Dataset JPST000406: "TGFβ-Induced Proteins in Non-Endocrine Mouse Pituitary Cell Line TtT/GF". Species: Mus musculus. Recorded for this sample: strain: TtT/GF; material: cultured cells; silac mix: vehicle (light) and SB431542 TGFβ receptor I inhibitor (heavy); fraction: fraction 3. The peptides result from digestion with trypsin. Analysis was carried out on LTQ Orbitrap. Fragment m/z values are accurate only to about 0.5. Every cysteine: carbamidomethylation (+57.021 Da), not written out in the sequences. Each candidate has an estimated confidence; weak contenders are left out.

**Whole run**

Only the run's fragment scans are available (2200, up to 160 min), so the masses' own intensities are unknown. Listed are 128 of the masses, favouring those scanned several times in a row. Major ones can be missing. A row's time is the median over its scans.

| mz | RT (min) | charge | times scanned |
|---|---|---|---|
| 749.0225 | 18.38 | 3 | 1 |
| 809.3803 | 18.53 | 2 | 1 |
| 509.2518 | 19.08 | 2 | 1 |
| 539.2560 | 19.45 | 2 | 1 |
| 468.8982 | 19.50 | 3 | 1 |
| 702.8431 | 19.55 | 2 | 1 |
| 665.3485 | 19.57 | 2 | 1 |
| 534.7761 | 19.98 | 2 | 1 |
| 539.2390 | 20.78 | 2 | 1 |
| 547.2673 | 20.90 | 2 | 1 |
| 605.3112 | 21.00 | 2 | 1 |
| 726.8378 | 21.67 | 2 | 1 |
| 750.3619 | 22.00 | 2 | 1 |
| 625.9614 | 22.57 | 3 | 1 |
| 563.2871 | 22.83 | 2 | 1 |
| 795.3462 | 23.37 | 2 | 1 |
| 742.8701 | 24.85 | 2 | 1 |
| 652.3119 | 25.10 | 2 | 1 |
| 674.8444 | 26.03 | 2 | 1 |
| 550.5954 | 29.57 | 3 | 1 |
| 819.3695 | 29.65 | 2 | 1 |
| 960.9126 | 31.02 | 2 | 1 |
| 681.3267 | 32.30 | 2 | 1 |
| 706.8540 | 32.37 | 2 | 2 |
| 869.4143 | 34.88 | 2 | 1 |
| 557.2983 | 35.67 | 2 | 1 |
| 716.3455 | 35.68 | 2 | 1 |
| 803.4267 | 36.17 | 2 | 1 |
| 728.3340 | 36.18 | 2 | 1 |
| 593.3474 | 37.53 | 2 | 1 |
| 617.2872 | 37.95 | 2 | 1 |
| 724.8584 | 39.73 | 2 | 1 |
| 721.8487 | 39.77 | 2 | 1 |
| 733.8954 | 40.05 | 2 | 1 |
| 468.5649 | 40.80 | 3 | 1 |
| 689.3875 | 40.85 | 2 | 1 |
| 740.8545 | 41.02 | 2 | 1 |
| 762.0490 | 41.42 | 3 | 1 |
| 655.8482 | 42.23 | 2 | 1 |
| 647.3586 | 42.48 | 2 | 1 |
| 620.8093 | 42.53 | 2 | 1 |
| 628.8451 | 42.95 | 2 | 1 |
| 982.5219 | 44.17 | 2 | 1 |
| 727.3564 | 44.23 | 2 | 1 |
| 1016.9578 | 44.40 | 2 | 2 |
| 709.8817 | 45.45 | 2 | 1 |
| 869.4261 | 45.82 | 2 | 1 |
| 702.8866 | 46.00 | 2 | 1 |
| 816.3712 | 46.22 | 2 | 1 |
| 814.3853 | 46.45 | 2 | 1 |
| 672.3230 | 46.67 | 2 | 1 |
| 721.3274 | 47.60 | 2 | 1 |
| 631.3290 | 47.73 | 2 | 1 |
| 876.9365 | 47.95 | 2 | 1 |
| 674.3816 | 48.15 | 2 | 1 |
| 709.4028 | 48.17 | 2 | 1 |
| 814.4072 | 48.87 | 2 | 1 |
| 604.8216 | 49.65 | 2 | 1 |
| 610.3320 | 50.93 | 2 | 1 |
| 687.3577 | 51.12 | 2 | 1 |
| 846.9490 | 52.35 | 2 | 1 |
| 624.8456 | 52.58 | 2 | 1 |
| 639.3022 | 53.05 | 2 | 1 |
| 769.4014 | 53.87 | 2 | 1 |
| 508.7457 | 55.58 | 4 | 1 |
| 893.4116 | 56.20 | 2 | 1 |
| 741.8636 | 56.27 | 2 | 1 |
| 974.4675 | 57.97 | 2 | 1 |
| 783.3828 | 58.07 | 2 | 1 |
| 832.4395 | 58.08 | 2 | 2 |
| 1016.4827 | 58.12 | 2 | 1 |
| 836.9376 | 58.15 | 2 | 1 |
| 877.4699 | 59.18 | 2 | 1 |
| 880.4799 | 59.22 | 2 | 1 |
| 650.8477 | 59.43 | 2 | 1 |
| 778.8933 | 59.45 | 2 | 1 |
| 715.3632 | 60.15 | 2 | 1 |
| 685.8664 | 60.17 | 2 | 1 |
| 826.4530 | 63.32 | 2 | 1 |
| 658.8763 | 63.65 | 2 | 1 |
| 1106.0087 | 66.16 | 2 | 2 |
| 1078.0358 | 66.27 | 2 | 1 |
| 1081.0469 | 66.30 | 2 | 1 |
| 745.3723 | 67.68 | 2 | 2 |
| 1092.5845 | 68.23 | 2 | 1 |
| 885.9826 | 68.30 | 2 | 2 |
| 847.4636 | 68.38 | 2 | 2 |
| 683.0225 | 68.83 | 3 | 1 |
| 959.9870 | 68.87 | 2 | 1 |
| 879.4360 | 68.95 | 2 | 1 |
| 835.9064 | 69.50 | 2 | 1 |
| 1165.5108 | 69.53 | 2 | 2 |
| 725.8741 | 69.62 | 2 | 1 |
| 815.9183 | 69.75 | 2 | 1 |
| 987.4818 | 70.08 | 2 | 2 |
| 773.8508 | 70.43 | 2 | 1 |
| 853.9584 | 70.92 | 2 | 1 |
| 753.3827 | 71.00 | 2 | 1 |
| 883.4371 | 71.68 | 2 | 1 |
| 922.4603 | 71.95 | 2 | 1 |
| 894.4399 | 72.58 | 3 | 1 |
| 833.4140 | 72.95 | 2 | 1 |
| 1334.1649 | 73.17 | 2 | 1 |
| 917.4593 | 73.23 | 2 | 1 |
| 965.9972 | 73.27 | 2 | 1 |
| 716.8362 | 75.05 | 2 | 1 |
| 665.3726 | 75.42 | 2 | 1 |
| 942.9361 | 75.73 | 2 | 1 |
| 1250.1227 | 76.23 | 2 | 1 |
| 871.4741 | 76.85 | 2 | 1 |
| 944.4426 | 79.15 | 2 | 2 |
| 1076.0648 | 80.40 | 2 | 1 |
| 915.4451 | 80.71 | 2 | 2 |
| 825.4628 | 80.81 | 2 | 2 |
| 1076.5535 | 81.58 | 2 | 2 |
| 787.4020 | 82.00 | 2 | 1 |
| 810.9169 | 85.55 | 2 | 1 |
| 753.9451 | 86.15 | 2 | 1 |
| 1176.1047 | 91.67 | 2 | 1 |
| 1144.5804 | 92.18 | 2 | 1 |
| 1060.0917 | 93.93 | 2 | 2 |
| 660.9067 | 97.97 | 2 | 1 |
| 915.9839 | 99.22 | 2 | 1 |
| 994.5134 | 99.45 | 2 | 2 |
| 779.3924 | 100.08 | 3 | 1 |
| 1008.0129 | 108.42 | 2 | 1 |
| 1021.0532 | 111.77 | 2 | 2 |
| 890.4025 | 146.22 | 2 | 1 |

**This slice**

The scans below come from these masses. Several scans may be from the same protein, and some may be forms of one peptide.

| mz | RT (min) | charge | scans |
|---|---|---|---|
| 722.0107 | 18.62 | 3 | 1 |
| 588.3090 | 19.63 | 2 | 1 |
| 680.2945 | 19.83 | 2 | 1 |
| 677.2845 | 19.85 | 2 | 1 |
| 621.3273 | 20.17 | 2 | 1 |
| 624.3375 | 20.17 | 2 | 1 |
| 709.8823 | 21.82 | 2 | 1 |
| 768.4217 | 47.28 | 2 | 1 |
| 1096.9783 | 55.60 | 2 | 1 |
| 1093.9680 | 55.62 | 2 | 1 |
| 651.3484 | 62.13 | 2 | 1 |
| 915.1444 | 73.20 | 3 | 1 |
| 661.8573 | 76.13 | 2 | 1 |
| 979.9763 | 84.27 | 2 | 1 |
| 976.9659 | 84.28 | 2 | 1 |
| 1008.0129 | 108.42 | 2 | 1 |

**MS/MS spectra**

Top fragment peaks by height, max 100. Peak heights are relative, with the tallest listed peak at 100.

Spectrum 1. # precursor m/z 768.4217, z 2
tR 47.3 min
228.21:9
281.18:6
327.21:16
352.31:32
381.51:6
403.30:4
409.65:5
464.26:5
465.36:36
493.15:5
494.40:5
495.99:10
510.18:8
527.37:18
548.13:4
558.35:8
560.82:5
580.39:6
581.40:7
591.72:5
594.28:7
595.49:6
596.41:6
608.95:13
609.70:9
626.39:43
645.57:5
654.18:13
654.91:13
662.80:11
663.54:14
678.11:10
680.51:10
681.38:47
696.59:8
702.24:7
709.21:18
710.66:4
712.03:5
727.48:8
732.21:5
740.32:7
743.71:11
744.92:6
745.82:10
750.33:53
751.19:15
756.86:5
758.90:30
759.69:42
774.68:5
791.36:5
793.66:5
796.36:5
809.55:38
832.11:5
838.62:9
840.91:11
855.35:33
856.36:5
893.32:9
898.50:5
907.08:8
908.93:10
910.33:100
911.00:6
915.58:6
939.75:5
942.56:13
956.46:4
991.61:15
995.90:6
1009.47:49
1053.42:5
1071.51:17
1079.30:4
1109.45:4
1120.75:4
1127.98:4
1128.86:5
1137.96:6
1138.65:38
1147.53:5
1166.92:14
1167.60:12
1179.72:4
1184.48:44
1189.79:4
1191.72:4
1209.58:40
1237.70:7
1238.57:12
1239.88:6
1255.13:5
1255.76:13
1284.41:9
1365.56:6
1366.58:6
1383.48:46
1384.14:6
Likeliest peptide: LNVAEVTQSEIAQK(+6), 0.99
Source protein: Alpha-parvin (Parva, Q9EPC1)
Explained peaks: y2 +QK(+6) (281.18), y3 +A (352.31), y4 +I (465.36), y5 +E (594.28), y6 +S (681.38), y7 +Q (809.55), y8 +T (910.33), y9 +V (1009.47), y10 +E (1138.65), y11 +A (1209.58), y12^2+ +V (654.91), y13^2+ +N (712.03), b2 +LN (228.21), b3 +V (327.21), b5 +AE (527.37), b6 +V (626.39), b7 +T (727.48), b8 +Q (855.35), b9 +S (942.56), b10 +E (1071.51), b11 +I (1184.48), b12 +A (1255.76), b13 +Q (1383.48), y7-H2O (791.36), y9-H2O (991.61), y11-H2O (1191.72), b5-NH3 (510.18), b10-H2O (1053.42), b11-NH3 (1167.60), b12-H2O (1237.70), b12-NH3 (1238.57), b13-H2O (1365.56), prec-H2O^2+ (759.69), b8 isotope (856.36)

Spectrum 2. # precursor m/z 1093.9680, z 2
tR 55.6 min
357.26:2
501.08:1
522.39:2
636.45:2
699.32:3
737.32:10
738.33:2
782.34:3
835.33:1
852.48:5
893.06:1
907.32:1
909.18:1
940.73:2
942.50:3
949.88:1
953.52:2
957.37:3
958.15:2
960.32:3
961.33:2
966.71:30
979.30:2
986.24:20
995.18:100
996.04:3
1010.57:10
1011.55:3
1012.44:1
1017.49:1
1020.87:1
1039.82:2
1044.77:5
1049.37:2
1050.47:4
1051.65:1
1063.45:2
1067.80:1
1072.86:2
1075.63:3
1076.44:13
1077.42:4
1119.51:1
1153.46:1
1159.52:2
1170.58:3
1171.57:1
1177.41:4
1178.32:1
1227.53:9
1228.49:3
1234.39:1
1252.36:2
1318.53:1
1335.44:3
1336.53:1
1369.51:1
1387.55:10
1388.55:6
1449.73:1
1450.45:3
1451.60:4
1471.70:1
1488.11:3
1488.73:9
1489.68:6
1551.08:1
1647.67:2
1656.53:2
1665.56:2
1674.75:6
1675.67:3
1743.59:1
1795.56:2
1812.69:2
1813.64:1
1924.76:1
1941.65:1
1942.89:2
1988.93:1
Likeliest peptide: VVGPCWTCGCGTDTNFEVK, 0.99
Source protein: Phospholipid scramblase 3 (Plscr3, Q9JIZ9)
Explained peaks: y4 (522.39), y5 +N (636.45), y6 +T (737.32), y7 +D (852.48), y8 +T (953.52), y9 +G (1010.57), y10 +C (1170.58), y11 +G (1227.53), y12 +C (1387.55), y13 +T (1488.73), y14 +W (1674.75), y16^2+ +PC (966.71), y17^2+ +G (995.18), y18^2+ +V (1044.77), b6 (699.32), b8 +TC (960.32), b10 +GC (1177.41), b12 +GT (1335.44), b13 +D (1450.45), b16 +TNF (1812.69), y16-H2O^2+ (957.37), y17-H2O^2+ (986.24), b7-H2O (782.34), b8-H2O (942.50), y6 isotope (738.33), b8 isotope (961.33), y9 isotope (1011.55), y10 isotope (1171.57), b10 isotope (1178.32), y11 isotope (1228.49), b12 isotope (1336.53), y12 isotope (1388.55), y13 isotope (1489.68), y14 isotope (1675.67), b16 isotope (1813.64)

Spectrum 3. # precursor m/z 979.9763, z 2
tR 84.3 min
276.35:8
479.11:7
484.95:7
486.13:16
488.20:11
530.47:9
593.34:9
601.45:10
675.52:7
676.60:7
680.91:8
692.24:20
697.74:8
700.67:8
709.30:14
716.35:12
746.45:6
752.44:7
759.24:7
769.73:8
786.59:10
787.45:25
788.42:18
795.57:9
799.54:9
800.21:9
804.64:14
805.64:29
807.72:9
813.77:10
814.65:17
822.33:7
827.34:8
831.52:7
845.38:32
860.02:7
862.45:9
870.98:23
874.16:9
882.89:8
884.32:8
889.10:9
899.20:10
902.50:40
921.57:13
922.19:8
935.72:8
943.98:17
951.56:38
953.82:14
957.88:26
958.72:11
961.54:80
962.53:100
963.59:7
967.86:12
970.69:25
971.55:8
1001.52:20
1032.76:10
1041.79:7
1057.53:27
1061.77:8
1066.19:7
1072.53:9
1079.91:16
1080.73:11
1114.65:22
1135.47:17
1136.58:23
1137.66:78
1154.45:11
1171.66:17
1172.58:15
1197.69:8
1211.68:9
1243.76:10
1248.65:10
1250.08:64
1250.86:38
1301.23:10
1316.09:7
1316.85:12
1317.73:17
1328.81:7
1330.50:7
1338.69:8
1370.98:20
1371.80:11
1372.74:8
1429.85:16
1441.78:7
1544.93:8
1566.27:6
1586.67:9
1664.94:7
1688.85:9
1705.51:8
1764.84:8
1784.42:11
Likeliest peptide: AFYNNVLGEYEEYITK(+6), 0.99
Source protein: Ornithine aminotransferase, mitochondrial (Oat, P29758)
Explained peaks: y4 (530.47), y7 +YEE (951.56), y9 +GE (1137.66), y11^2+ +VL (675.52), y14^2+ +YNN (870.98), b6 (709.30), b10 (1171.66), b12 +EE (1429.85), b5-NH3 (593.34), b14-NH3 (1688.85), b10 isotope (1172.58)

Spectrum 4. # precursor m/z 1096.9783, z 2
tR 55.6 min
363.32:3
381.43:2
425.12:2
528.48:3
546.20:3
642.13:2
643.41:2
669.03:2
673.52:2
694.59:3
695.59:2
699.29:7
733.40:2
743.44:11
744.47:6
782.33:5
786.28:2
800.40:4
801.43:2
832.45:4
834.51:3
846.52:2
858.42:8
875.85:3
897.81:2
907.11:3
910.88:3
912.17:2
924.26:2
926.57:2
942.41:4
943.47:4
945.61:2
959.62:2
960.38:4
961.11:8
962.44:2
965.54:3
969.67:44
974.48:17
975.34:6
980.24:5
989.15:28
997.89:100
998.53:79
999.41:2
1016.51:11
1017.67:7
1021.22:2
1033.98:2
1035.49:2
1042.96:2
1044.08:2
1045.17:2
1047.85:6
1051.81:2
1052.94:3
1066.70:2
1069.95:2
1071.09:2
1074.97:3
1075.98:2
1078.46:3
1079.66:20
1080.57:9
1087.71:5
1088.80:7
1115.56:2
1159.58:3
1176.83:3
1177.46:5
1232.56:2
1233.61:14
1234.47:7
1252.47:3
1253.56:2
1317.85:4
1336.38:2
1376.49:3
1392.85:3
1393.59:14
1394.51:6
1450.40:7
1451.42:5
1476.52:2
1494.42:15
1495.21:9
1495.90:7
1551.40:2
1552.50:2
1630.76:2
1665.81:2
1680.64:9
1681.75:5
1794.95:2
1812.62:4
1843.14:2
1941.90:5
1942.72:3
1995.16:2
Relative to scan 2, this peptide measures about 6.02 Da heavier. The peaks in common include scan 2's b6, b8, b10 and b16. Shifted by that mass: scan 2's y6 to 743.44, y7 to 858.42, y8 to 959.62, y9 to 1016.51, y11 to 1233.61.
Likeliest peptide: VVGPCWTCGCGTDTNFEVK(+6), 0.99
Source protein: Phospholipid scramblase 3 (Plscr3, Q9JIZ9)
Explained peaks: y6 (743.44), y7 +D (858.42), y8 +T (959.62), y9 +G (1016.51), y11 +GC (1233.61), y12 +C (1393.59), y14 +WT (1680.64), y16^2+ +PC (969.67), y17^2+ +G (997.89), b6 (699.29), b7 +T (800.40), b8 +C (960.38), b10 +GC (1177.46), b11 +G (1234.47), b16 (1812.62), b17 +E (1941.90), y3-H2O (363.32), y12-NH3 (1376.49), y17-H2O^2+ (989.15), b7-H2O (782.33), y6 isotope (744.47), b7 isotope (801.43), y9 isotope (1017.67), y12 isotope (1394.51), y14 isotope (1681.75), b17 isotope (1942.72)

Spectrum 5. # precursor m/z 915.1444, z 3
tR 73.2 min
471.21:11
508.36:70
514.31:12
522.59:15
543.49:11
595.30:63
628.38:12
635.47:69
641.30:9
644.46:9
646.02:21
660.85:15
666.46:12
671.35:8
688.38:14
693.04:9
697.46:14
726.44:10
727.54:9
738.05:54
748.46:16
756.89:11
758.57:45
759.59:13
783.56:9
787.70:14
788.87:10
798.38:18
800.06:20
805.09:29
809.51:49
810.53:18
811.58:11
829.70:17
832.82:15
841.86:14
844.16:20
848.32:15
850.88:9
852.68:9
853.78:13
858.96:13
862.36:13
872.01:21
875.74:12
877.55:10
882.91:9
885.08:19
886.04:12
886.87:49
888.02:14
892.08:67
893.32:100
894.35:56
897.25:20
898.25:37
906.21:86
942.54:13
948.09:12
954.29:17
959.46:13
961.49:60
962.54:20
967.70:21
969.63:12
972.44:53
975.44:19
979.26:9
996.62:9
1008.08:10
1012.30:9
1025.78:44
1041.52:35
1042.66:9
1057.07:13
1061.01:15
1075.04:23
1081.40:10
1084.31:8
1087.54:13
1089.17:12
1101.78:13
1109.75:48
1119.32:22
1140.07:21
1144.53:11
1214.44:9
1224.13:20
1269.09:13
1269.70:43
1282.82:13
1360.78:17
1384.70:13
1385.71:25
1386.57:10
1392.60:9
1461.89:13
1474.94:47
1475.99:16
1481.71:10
Likeliest peptide: YK(+6)PAPLATLPSTLDPAEYDVSPETR(+6), 0.99
Source protein: NADH dehydrogenase [ubiquinone] 1 beta subcomplex subunit 4 (Ndufb4, Q9CQC7)
Explained peaks: y4 (508.36), y5 +S (595.30), y7 +DV (809.51), y8 +Y (972.44), y11 +PAE (1269.70), y11^2+ (635.47), y12 +D (1384.70), y12^2+ (693.04), y14^2+ +TL (800.06), y16^2+ +PS (892.08), b14 (1474.94), b14^2+ (738.05), b17^2+ +PAE (886.87), b19^2+ +YD (1025.78), b20^2+ +V (1075.04), b21-H2O^2+ (1109.75), y7 isotope (810.53), b14 isotope (1475.99)

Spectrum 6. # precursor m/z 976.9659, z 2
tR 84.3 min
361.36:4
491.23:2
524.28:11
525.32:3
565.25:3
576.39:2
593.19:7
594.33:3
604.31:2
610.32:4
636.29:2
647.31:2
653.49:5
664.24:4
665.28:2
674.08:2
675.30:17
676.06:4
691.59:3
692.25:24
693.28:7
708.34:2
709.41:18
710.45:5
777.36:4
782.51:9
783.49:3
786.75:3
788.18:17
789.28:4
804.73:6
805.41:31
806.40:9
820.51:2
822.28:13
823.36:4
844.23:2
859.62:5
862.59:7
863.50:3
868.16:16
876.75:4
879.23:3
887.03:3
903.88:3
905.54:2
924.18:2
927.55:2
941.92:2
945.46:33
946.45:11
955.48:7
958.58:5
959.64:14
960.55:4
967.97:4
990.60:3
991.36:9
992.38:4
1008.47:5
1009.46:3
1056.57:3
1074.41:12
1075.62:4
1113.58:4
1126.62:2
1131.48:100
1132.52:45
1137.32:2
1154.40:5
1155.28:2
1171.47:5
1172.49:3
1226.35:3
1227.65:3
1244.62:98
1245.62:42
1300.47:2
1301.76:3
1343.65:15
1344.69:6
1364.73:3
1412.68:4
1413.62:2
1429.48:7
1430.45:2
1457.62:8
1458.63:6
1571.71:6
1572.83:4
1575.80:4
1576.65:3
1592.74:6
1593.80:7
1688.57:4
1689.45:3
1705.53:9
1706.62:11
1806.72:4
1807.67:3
Compared with scan 3, this peptide measures about 6.02 Da lighter. Shared peaks include that scan's b6, b10 and b12. Shifted by that mass, divided by the ion's charge: scan 3's y4 to 524.28, y7 to 945.46, y9 to 1131.48, y14^2+ to 868.16.
Likeliest peptide: AFYNNVLGEYEEYITK, 0.99
Source protein: Ornithine aminotransferase, mitochondrial (Oat, P29758)
Explained peaks: y3 +ITK (361.36), y4 +Y (524.28), y5 +E (653.49), y6 +E (782.51), y7 +Y (945.46), y8 +E (1074.41), y9 +G (1131.48), y10 +L (1244.62), y11 +V (1343.65), y12 +N (1457.62), y13 +N (1571.71), y14^2+ +Y (868.16), b5 (610.32), b6 +V (709.41), b7 +L (822.28), b9 +GE (1008.47), b10 +Y (1171.47), b11 +E (1300.47), b12 +E (1429.48), b13 +Y (1592.74), b14 +I (1705.53), b15 +T (1806.72), y5-NH3 (636.29), y8-H2O (1056.57), y9-H2O (1113.58), b5-NH3 (593.19), b6-NH3 (692.25), b7-NH3 (805.41), b9-NH3 (991.36), b10-NH3 (1154.40), b12-NH3 (1412.68), y4 isotope (525.32), b5-NH3 isotope (594.33), b6-NH3 isotope (693.28), b6 isotope (710.45), y6 isotope (783.49), b7-NH3 isotope (806.40), b7 isotope (823.36), y7 isotope (946.45), b9-NH3 isotope (992.38), b9 isotope (1009.46), y9 isotope (1132.52), b10-NH3 isotope (1155.28), b10 isotope (1172.49), y10 isotope (1245.62), y11 isotope (1344.69), b12-NH3 isotope (1413.62), b12 isotope (1430.45), y12 isotope (1458.63), y13 isotope (1572.83), b13 isotope (1593.80), b14 isotope (1706.62), b15 isotope (1807.67)

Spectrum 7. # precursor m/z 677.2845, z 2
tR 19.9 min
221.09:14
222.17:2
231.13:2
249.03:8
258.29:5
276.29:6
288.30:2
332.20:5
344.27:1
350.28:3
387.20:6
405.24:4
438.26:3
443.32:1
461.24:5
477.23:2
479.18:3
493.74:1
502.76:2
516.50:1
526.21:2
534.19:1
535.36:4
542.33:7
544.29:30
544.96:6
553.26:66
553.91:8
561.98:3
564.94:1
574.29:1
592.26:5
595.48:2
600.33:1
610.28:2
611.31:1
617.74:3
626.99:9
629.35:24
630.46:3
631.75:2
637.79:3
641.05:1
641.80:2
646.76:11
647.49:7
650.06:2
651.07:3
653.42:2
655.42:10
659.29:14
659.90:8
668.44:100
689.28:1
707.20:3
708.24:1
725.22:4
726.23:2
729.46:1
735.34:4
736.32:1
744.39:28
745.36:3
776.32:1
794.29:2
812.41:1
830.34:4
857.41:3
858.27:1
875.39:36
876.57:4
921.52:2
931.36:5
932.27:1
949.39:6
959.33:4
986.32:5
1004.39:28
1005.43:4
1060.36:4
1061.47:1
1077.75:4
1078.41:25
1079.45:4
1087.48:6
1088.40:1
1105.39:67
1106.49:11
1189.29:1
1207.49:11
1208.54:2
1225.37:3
Likeliest peptide: TFTEMDSHEEK, 0.99
Source protein: Coatomer subunit delta (Arcn1, Q5XJY5)
Explained peaks: y2 +EK (276.29), y3 +E (405.24), y4 +H (542.33), y5 +S (629.35), y6 +D (744.39), y7 +M (875.39), y7^2+ (438.26), y8 +E (1004.39), y9 +T (1105.39), y9^2+ (553.26), y10^2+ +F (626.99), b2 +TF (249.03), b3 +T (350.28), b4 +E (479.18), b6 +MD (725.22), b8 +SH (949.39), b9 +E (1078.41), b10 +E (1207.49), y3-H2O (387.20), y7-H2O (857.41), y8-H2O (986.32), y9-H2O (1087.48), y9-H2O^2+ (544.29), b2-H2O (231.13), b3-H2O (332.20), b4-H2O (461.24), b5-H2O (592.26), b6-H2O (707.20), b8-H2O (931.36), b9-H2O (1060.36), a2 (221.09), prec-H2O^2+ (668.44), y5 isotope (630.46), b6-H2O isotope (708.24), b6 isotope (726.23), y6 isotope (745.36), y7-H2O isotope (858.27), y7 isotope (876.57), b8-H2O isotope (932.27), y8 isotope (1005.43), b9-H2O isotope (1061.47), b9 isotope (1079.45), y9 isotope (1106.49), b10 isotope (1208.54)

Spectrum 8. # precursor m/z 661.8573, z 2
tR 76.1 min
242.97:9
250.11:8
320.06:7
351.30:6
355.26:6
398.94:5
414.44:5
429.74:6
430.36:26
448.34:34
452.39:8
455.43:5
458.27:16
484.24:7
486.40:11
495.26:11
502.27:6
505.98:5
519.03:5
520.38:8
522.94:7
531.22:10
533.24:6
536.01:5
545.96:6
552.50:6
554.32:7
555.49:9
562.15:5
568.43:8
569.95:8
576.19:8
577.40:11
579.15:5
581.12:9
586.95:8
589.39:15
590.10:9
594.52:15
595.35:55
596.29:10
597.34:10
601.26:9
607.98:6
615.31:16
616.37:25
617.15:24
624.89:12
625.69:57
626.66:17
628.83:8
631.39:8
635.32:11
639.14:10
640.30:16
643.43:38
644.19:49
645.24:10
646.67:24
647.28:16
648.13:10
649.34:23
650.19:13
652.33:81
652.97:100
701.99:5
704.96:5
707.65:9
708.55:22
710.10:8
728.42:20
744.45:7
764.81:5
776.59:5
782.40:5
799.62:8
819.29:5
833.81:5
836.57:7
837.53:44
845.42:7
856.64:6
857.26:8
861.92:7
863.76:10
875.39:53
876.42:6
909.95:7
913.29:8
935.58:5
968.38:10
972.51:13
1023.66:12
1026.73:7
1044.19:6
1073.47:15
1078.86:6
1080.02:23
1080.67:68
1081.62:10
Likeliest peptide: LEGWELFPTPK(+6), 0.99
Source protein: NADH dehydrogenase [ubiquinone] 1 alpha subcomplex subunit 11 (Ndufa11, Q9D8B4)
Explained peaks: y3 +TPK(+6) (351.30), y4 +P (448.34), y5 +F (595.35), y6 +L (708.55), y7 +E (837.53), y8 +W (1023.66), y9 +G (1080.67), b4 (486.40), b5 +E (615.31), b6 +L (728.42), b7 +F (875.39), b8 +P (972.51), b9 +T (1073.47), y4-H2O (430.36), y5-H2O (577.40), a4 (458.27), prec-H2O^2+ (652.97), y5 isotope (596.29), b7 isotope (876.42), y9 isotope (1081.62)

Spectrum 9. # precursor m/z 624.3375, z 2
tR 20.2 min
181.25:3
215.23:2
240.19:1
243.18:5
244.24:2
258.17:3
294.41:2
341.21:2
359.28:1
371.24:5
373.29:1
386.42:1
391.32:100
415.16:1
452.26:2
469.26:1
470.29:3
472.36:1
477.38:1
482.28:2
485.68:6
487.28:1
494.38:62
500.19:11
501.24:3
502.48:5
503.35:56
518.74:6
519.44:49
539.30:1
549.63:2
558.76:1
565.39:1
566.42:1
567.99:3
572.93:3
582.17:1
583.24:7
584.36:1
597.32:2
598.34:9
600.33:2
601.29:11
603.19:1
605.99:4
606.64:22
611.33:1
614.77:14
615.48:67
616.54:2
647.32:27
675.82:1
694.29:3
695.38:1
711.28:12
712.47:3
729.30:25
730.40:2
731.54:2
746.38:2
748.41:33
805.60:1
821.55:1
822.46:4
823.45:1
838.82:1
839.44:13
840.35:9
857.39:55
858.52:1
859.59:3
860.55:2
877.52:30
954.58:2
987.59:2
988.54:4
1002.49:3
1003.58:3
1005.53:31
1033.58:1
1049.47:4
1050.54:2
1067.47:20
Likeliest peptide: LEQETQQPLR(+6), 0.99
Source protein: Nestin (Nes, Q6P5H2)
Explained peaks: y1 +R(+6) (181.25), y3 +PL (391.32), y4 +Q (519.44), y5 +Q (647.32), y6 +T (748.41), y7 +E (877.52), y8 +Q (1005.53), y8^2+ (503.35), y9^2+ +E (567.99), b2 +LE (243.18), b3 +Q (371.24), b4 +E (500.19), b5 +T (601.29), b6 +Q (729.30), b7 +Q (857.39), b9 +PL (1067.47), y7-H2O (859.59), y8-H2O (987.59), y8-NH3 (988.54), y8-H2O^2+ (494.38), b5-H2O (583.24), b6-H2O (711.28), b7-H2O (839.44), b9-H2O (1049.47), prec-H2O^2+ (615.48), b5-H2O isotope (584.36), b6-H2O isotope (712.47), b7 isotope (858.52), y7-H2O isotope (860.55)

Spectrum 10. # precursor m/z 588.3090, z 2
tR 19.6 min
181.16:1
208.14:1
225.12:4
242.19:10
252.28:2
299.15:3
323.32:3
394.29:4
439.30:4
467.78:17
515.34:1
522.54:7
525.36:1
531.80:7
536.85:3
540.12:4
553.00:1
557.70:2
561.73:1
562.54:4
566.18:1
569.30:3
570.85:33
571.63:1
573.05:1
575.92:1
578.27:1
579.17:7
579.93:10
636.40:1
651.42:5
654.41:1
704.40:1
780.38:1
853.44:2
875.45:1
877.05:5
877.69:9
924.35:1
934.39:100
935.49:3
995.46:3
Likeliest peptide: LQGPEEQAAAR(+6), 0.99
Source protein: Protein OS-9 (Os9, Q8K2C7)
Explained peaks: y2 +AR(+6) (252.28), y3 +A (323.32), y4 +A (394.29), y5 +Q (522.54), y6 +E (651.42), y8 +PE (877.69), y8^2+ (439.30), y9 +G (934.39), y9^2+ (467.78), y10^2+ +Q (531.80), b2 +LQ (242.19), b3 +G (299.15), b10 (995.46), b2-NH3 (225.12), y9 isotope (935.49)

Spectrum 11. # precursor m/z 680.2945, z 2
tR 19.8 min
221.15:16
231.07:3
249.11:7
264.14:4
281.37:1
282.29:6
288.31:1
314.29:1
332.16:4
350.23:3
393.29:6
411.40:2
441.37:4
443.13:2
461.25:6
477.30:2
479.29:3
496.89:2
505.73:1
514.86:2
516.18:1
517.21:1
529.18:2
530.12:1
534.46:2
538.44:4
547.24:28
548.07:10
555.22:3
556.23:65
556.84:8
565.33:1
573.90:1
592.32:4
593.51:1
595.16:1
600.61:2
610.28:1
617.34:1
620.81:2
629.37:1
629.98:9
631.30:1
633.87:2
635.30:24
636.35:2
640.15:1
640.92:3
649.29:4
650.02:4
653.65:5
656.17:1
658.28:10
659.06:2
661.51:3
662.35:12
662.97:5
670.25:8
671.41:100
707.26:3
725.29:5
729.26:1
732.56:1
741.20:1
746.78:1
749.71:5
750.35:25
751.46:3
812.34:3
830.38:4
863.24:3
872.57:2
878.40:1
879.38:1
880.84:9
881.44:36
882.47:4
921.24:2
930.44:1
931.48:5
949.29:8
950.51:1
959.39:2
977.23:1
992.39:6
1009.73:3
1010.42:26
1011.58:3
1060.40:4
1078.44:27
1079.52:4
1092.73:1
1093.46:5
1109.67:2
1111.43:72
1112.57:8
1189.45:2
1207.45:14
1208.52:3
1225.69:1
Relative to scan 7, the neutral mass is about 6.02 Da heavier. Shared peaks include that scan's b2, b3, b4, b6, b8, b9 and b10. Moved by the same mass: scan 7's y2 to 282.29, y5 to 635.30, y6 to 750.35, y7 to 881.44, y8 to 1010.42.
Likeliest peptide: TFTEMDSHEEK(+6), 0.99
Source protein: Coatomer subunit delta (Arcn1, Q5XJY5)
Explained peaks: y2 +EK(+6) (282.29), y5 +SHE (635.30), y6 +D (750.35), y7 +M (881.44), y8 +E (1010.42), y9 +T (1111.43), y9^2+ (556.23), y10^2+ +F (629.98), b2 +TF (249.11), b3 +T (350.23), b4 +E (479.29), b6 +MD (725.29), b7 +S (812.34), b8 +H (949.29), b9 +E (1078.44), b10 +E (1207.45), y2-H2O (264.14), y3-H2O (393.29), y8-H2O (992.39), y9-H2O (1093.46), y9-H2O^2+ (547.24), b2-H2O (231.07), b3-H2O (332.16), b4-H2O (461.25), b5-H2O (592.32), b6-H2O (707.26), b9-H2O (1060.40), a2 (221.15), prec-H2O^2+ (671.41), b5-H2O isotope (593.51), y5 isotope (636.35), y6 isotope (751.46), y7 isotope (882.47), y8 isotope (1011.58), b9 isotope (1079.52), y9 isotope (1112.57), b10 isotope (1208.52)

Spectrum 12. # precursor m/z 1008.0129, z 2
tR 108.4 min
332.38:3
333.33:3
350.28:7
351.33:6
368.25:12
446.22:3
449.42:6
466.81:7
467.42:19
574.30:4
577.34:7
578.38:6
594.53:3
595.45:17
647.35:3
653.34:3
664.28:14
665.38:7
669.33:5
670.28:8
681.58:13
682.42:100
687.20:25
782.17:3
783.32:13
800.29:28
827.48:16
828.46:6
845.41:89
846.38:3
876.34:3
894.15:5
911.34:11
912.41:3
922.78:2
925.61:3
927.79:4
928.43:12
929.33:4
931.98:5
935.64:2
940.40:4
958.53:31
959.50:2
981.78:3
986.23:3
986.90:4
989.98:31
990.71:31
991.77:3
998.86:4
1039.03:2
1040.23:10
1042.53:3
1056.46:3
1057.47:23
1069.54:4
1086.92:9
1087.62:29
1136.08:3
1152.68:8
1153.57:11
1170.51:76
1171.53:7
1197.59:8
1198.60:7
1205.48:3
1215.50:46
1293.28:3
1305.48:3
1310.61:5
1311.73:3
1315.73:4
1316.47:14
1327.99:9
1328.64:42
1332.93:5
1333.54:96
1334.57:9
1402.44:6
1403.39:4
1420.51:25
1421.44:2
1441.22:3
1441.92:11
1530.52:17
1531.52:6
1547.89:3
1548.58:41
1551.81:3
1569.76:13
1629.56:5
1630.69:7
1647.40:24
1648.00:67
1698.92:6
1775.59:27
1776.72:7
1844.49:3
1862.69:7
Likeliest peptide: NMAEQIIQEIYSQVQSK(+6), 0.99
Source protein: Transketolase (Tkt, P40142)
Explained peaks: y3 +QSK(+6) (368.25), y4 +V (467.42), y5 +Q (595.45), y6 +S (682.42), y7 +Y (845.41), y8 +I (958.53), y9 +E (1087.62), y10 +Q (1215.50), y11 +I (1328.64), y12 +I (1441.92), y13 +Q (1569.76), y14 +E (1698.92), b4 (446.22), b5 +Q (574.30), b6 +I (687.20), b7 +I (800.29), b8 +Q (928.43), b9 +E (1057.47), b10 +I (1170.51), b11 +Y (1333.54), b12 +S (1420.51), b13 +Q (1548.58), b14 +V (1648.00), b15 +Q (1775.59), b16 +S (1862.69), y3-H2O (350.28), y5-H2O (577.34), y6-H2O (664.28), y7-H2O (827.48), y8-H2O (940.40), y9-H2O (1069.54), y10-H2O (1197.59), y11-H2O (1310.61), y13-H2O (1551.81), b6-H2O (669.33), b6-NH3 (670.28), b7-H2O (782.17), b7-NH3 (783.32), b8-NH3 (911.34), b9-NH3 (1040.23), b10-NH3 (1153.57), b11-NH3 (1316.47), b13-H2O (1530.52), b14-NH3 (1630.69), y7 isotope (846.38), b8-NH3 isotope (912.41), b8 isotope (929.33), y8 isotope (959.50), b10 isotope (1171.53), b11 isotope (1334.57), b12 isotope (1421.44), b15 isotope (1776.72)

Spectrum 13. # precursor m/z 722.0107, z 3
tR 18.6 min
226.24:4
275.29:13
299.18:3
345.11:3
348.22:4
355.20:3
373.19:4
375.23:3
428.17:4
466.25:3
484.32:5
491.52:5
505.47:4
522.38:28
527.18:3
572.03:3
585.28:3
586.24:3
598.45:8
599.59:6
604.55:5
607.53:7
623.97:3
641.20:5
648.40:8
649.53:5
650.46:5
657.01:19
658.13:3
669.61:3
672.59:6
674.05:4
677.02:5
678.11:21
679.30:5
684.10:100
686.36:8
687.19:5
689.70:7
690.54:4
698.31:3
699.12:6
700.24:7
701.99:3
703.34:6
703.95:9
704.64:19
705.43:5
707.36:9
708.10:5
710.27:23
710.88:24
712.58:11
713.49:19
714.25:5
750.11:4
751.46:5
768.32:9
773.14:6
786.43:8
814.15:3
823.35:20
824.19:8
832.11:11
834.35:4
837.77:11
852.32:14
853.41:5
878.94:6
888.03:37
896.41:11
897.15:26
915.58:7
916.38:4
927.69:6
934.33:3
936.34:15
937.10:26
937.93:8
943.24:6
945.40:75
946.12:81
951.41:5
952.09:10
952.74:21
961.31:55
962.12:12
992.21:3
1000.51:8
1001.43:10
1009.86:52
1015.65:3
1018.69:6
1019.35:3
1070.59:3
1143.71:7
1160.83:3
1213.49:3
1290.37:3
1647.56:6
Likeliest peptide: DKEEQRPSNEVTMETDKK, 0.99
Source protein: Protein FAM114A2 (Fam114a2, Q8VE88)
Explained peaks: y2 +KK (275.29), y6 (751.46), y7 +T (852.32), y8 +V (951.41), y14^2+ (832.11), y15^2+ +E (896.41), y16^2+ +E (961.31), y17^3+ +K (684.10), b6 (786.43), b10 (1213.49), b11^2+ +V (657.01), b12^2+ +T (707.36), b14^2+ +ME (837.77), b15^2+ +T (888.03), b16^2+ +D (945.40), b17^2+ +K (1009.86), y16-H2O^2+ (952.09), b16-H2O^2+ (936.34), a3 (345.11), b6-H2O or y13^2+ (768.32), y14-NH3^2+ or y14-H2O^2+ (823.35), y7 isotope (853.41)

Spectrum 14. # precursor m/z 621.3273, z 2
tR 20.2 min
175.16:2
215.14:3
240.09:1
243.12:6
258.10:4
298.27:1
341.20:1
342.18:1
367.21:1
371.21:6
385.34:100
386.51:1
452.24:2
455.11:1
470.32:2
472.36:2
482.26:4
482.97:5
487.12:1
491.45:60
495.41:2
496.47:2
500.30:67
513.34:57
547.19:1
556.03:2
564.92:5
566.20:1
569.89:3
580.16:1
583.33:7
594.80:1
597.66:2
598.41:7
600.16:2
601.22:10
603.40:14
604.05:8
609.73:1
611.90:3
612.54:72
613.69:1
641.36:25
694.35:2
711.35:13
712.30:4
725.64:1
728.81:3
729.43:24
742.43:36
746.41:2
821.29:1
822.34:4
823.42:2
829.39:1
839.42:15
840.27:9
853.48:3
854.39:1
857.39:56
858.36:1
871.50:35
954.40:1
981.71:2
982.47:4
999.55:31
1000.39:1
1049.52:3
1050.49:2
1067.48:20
Relative to scan 9, the neutral mass is about 6.02 Da lighter. Shared peaks include scan 9's b2, b3, b4, b5, b6, b7 and b9. Shifted by that mass: scan 9's y1 to 175.16, y3 to 385.34, y4 to 513.34, y5 to 641.36, y6 to 742.43.
Likeliest peptide: LEQETQQPLR, 0.99
Source protein: Nestin (Nes, Q6P5H2)
Explained peaks: y1 +R (175.16), y3 +PL (385.34), y4 +Q (513.34), y5 +Q (641.36), y6 +T (742.43), y7 +E (871.50), y8 +Q (999.55), y9^2+ +E (564.92), b2 +LE (243.12), b3 +Q (371.21), b4 +E (500.30), b5 +T (601.22), b6 +Q (729.43), b7 +Q (857.39), b9 +PL (1067.48), y4-H2O (495.41), y7-H2O (853.48), y8-NH3 (982.47), y8-H2O^2+ (491.45), b4-H2O (482.26), b5-H2O (583.33), b6-H2O (711.35), b7-H2O (839.42), b9-H2O (1049.52), a2 (215.14), prec-H2O^2+ (612.54), y3 isotope (386.51), b7-H2O isotope (840.27), y7-H2O isotope (854.39), b7 isotope (858.36), y8 isotope (1000.39)

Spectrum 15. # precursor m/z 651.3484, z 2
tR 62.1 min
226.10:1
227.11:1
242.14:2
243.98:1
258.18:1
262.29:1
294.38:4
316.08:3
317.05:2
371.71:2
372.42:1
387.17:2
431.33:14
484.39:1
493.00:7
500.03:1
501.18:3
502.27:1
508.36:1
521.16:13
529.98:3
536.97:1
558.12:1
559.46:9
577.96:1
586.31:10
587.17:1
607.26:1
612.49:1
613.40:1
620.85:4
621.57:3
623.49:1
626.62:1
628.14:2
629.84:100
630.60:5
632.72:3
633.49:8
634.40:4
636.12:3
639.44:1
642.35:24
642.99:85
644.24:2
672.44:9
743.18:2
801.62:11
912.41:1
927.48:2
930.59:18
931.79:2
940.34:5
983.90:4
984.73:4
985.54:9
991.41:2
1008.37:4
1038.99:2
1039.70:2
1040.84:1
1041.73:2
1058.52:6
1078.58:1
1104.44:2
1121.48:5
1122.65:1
Likeliest peptide: ELEEELQHLR(+6), 0.90
Source protein: TATA element modulatory factor (Tmf1, B9EKI3)
Explained peaks: y2 +LR(+6) (294.38), y3 +H (431.33), y4 +Q (559.46), y5 +L (672.44), y6 +E (801.62), y7 +E (930.59), b4 (501.18), b8 (1008.37), b9 +L (1121.48), y8-H2O (1041.73), b9-NH3 (1104.44), prec-H2O^2+ (642.35), b4 isotope (502.27), y7 isotope (931.79), b9 isotope (1122.65)

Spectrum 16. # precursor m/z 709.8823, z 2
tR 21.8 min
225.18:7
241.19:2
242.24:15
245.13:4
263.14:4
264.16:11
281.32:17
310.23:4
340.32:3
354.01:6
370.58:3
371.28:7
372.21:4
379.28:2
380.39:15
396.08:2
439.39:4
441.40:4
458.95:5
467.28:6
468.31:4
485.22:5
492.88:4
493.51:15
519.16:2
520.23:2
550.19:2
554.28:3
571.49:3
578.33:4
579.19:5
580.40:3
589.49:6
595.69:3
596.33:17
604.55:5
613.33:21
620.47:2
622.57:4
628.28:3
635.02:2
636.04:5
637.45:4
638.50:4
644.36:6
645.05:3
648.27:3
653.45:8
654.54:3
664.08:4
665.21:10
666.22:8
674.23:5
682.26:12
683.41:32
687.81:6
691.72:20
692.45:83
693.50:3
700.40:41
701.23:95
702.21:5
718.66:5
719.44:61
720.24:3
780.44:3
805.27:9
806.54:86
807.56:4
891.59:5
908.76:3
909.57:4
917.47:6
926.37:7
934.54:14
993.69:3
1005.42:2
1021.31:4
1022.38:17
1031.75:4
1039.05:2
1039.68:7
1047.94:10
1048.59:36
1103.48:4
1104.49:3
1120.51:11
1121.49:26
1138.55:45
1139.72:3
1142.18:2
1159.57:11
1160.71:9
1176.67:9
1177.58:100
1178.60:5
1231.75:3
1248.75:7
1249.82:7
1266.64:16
Likeliest peptide: LQENQSPELVQK(+6), 0.99
Source protein: Protein OS-9 (Os9, Q8K2C7)
Explained peaks: y2 +QK(+6) (281.32), y3 +V (380.39), y4 +L (493.51), y6 +PE (719.44), y7 +S (806.54), y8 +Q (934.54), y9 +N (1048.59), y10 +E (1177.58), y11^2+ +Q (653.45), b2 +LQ (242.24), b3 +E (371.28), b4 +N (485.22), b5 +Q (613.33), b6 +S (700.40), b8 +PE (926.37), b9 +L (1039.68), b10 +V (1138.55), b11 +Q (1266.64), y2-NH3 (264.16), y10-H2O (1159.57), b2-NH3 (225.18), b4-H2O (467.28), b5-NH3 (596.33), b6-H2O (682.26), b7-NH3 (780.44), b10-H2O (1120.51), b10-NH3 (1121.49), b11-H2O (1248.75), prec-H2O^2+ (701.23), y7 isotope (807.56), b10 isotope (1139.72), y10-H2O isotope (1160.71), y10 isotope (1178.60), b11-H2O isotope (1249.82)

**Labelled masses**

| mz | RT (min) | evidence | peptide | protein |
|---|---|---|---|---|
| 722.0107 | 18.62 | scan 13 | DKEEQRPSNEVTMETDKK | Fam114a2 |
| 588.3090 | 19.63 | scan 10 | LQGPEEQAAAR(+6) | Os9 |
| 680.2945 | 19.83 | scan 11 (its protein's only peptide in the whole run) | TFTEMDSHEEK(+6) | Arcn1 (rests on one peptide) |
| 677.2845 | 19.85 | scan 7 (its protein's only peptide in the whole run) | TFTEMDSHEEK | Arcn1 (rests on one peptide) |
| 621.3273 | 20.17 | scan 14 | LEQETQQPLR | Nes |
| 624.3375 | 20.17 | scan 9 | LEQETQQPLR(+6) | Nes |
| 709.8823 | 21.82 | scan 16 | LQENQSPELVQK(+6) | Os9 |
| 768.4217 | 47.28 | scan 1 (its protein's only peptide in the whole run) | LNVAEVTQSEIAQK(+6) | Parva (rests on one peptide) |
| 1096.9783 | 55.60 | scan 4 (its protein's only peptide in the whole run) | VVGPCWTCGCGTDTNFEVK(+6) | Plscr3 (rests on one peptide) |
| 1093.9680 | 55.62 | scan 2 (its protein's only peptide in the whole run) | VVGPCWTCGCGTDTNFEVK | Plscr3 (rests on one peptide) |
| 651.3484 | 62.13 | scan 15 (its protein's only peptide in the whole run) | ELEEELQHLR(+6) | Tmf1 (rests on one peptide) |
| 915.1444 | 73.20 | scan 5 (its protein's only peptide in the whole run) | YK(+6)PAPLATLPSTLDPAEYDVSPETR(+6) | Ndufb4 (rests on one peptide) |
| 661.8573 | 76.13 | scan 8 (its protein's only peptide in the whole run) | LEGWELFPTPK(+6) | Ndufa11 (rests on one peptide) |
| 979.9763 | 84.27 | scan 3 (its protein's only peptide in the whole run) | AFYNNVLGEYEEYITK(+6) | Oat (rests on one peptide) |
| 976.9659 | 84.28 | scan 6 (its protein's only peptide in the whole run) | AFYNNVLGEYEEYITK | Oat (rests on one peptide) |
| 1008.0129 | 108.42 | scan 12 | NMAEQIIQEIYSQVQSK(+6) | Tkt |

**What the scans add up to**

- Scans 10 and 16: 2 peptides of Protein OS-9 (Os9, Q8K2C7). These scans cover residues 313-323 and 509-520 of its 672 residues.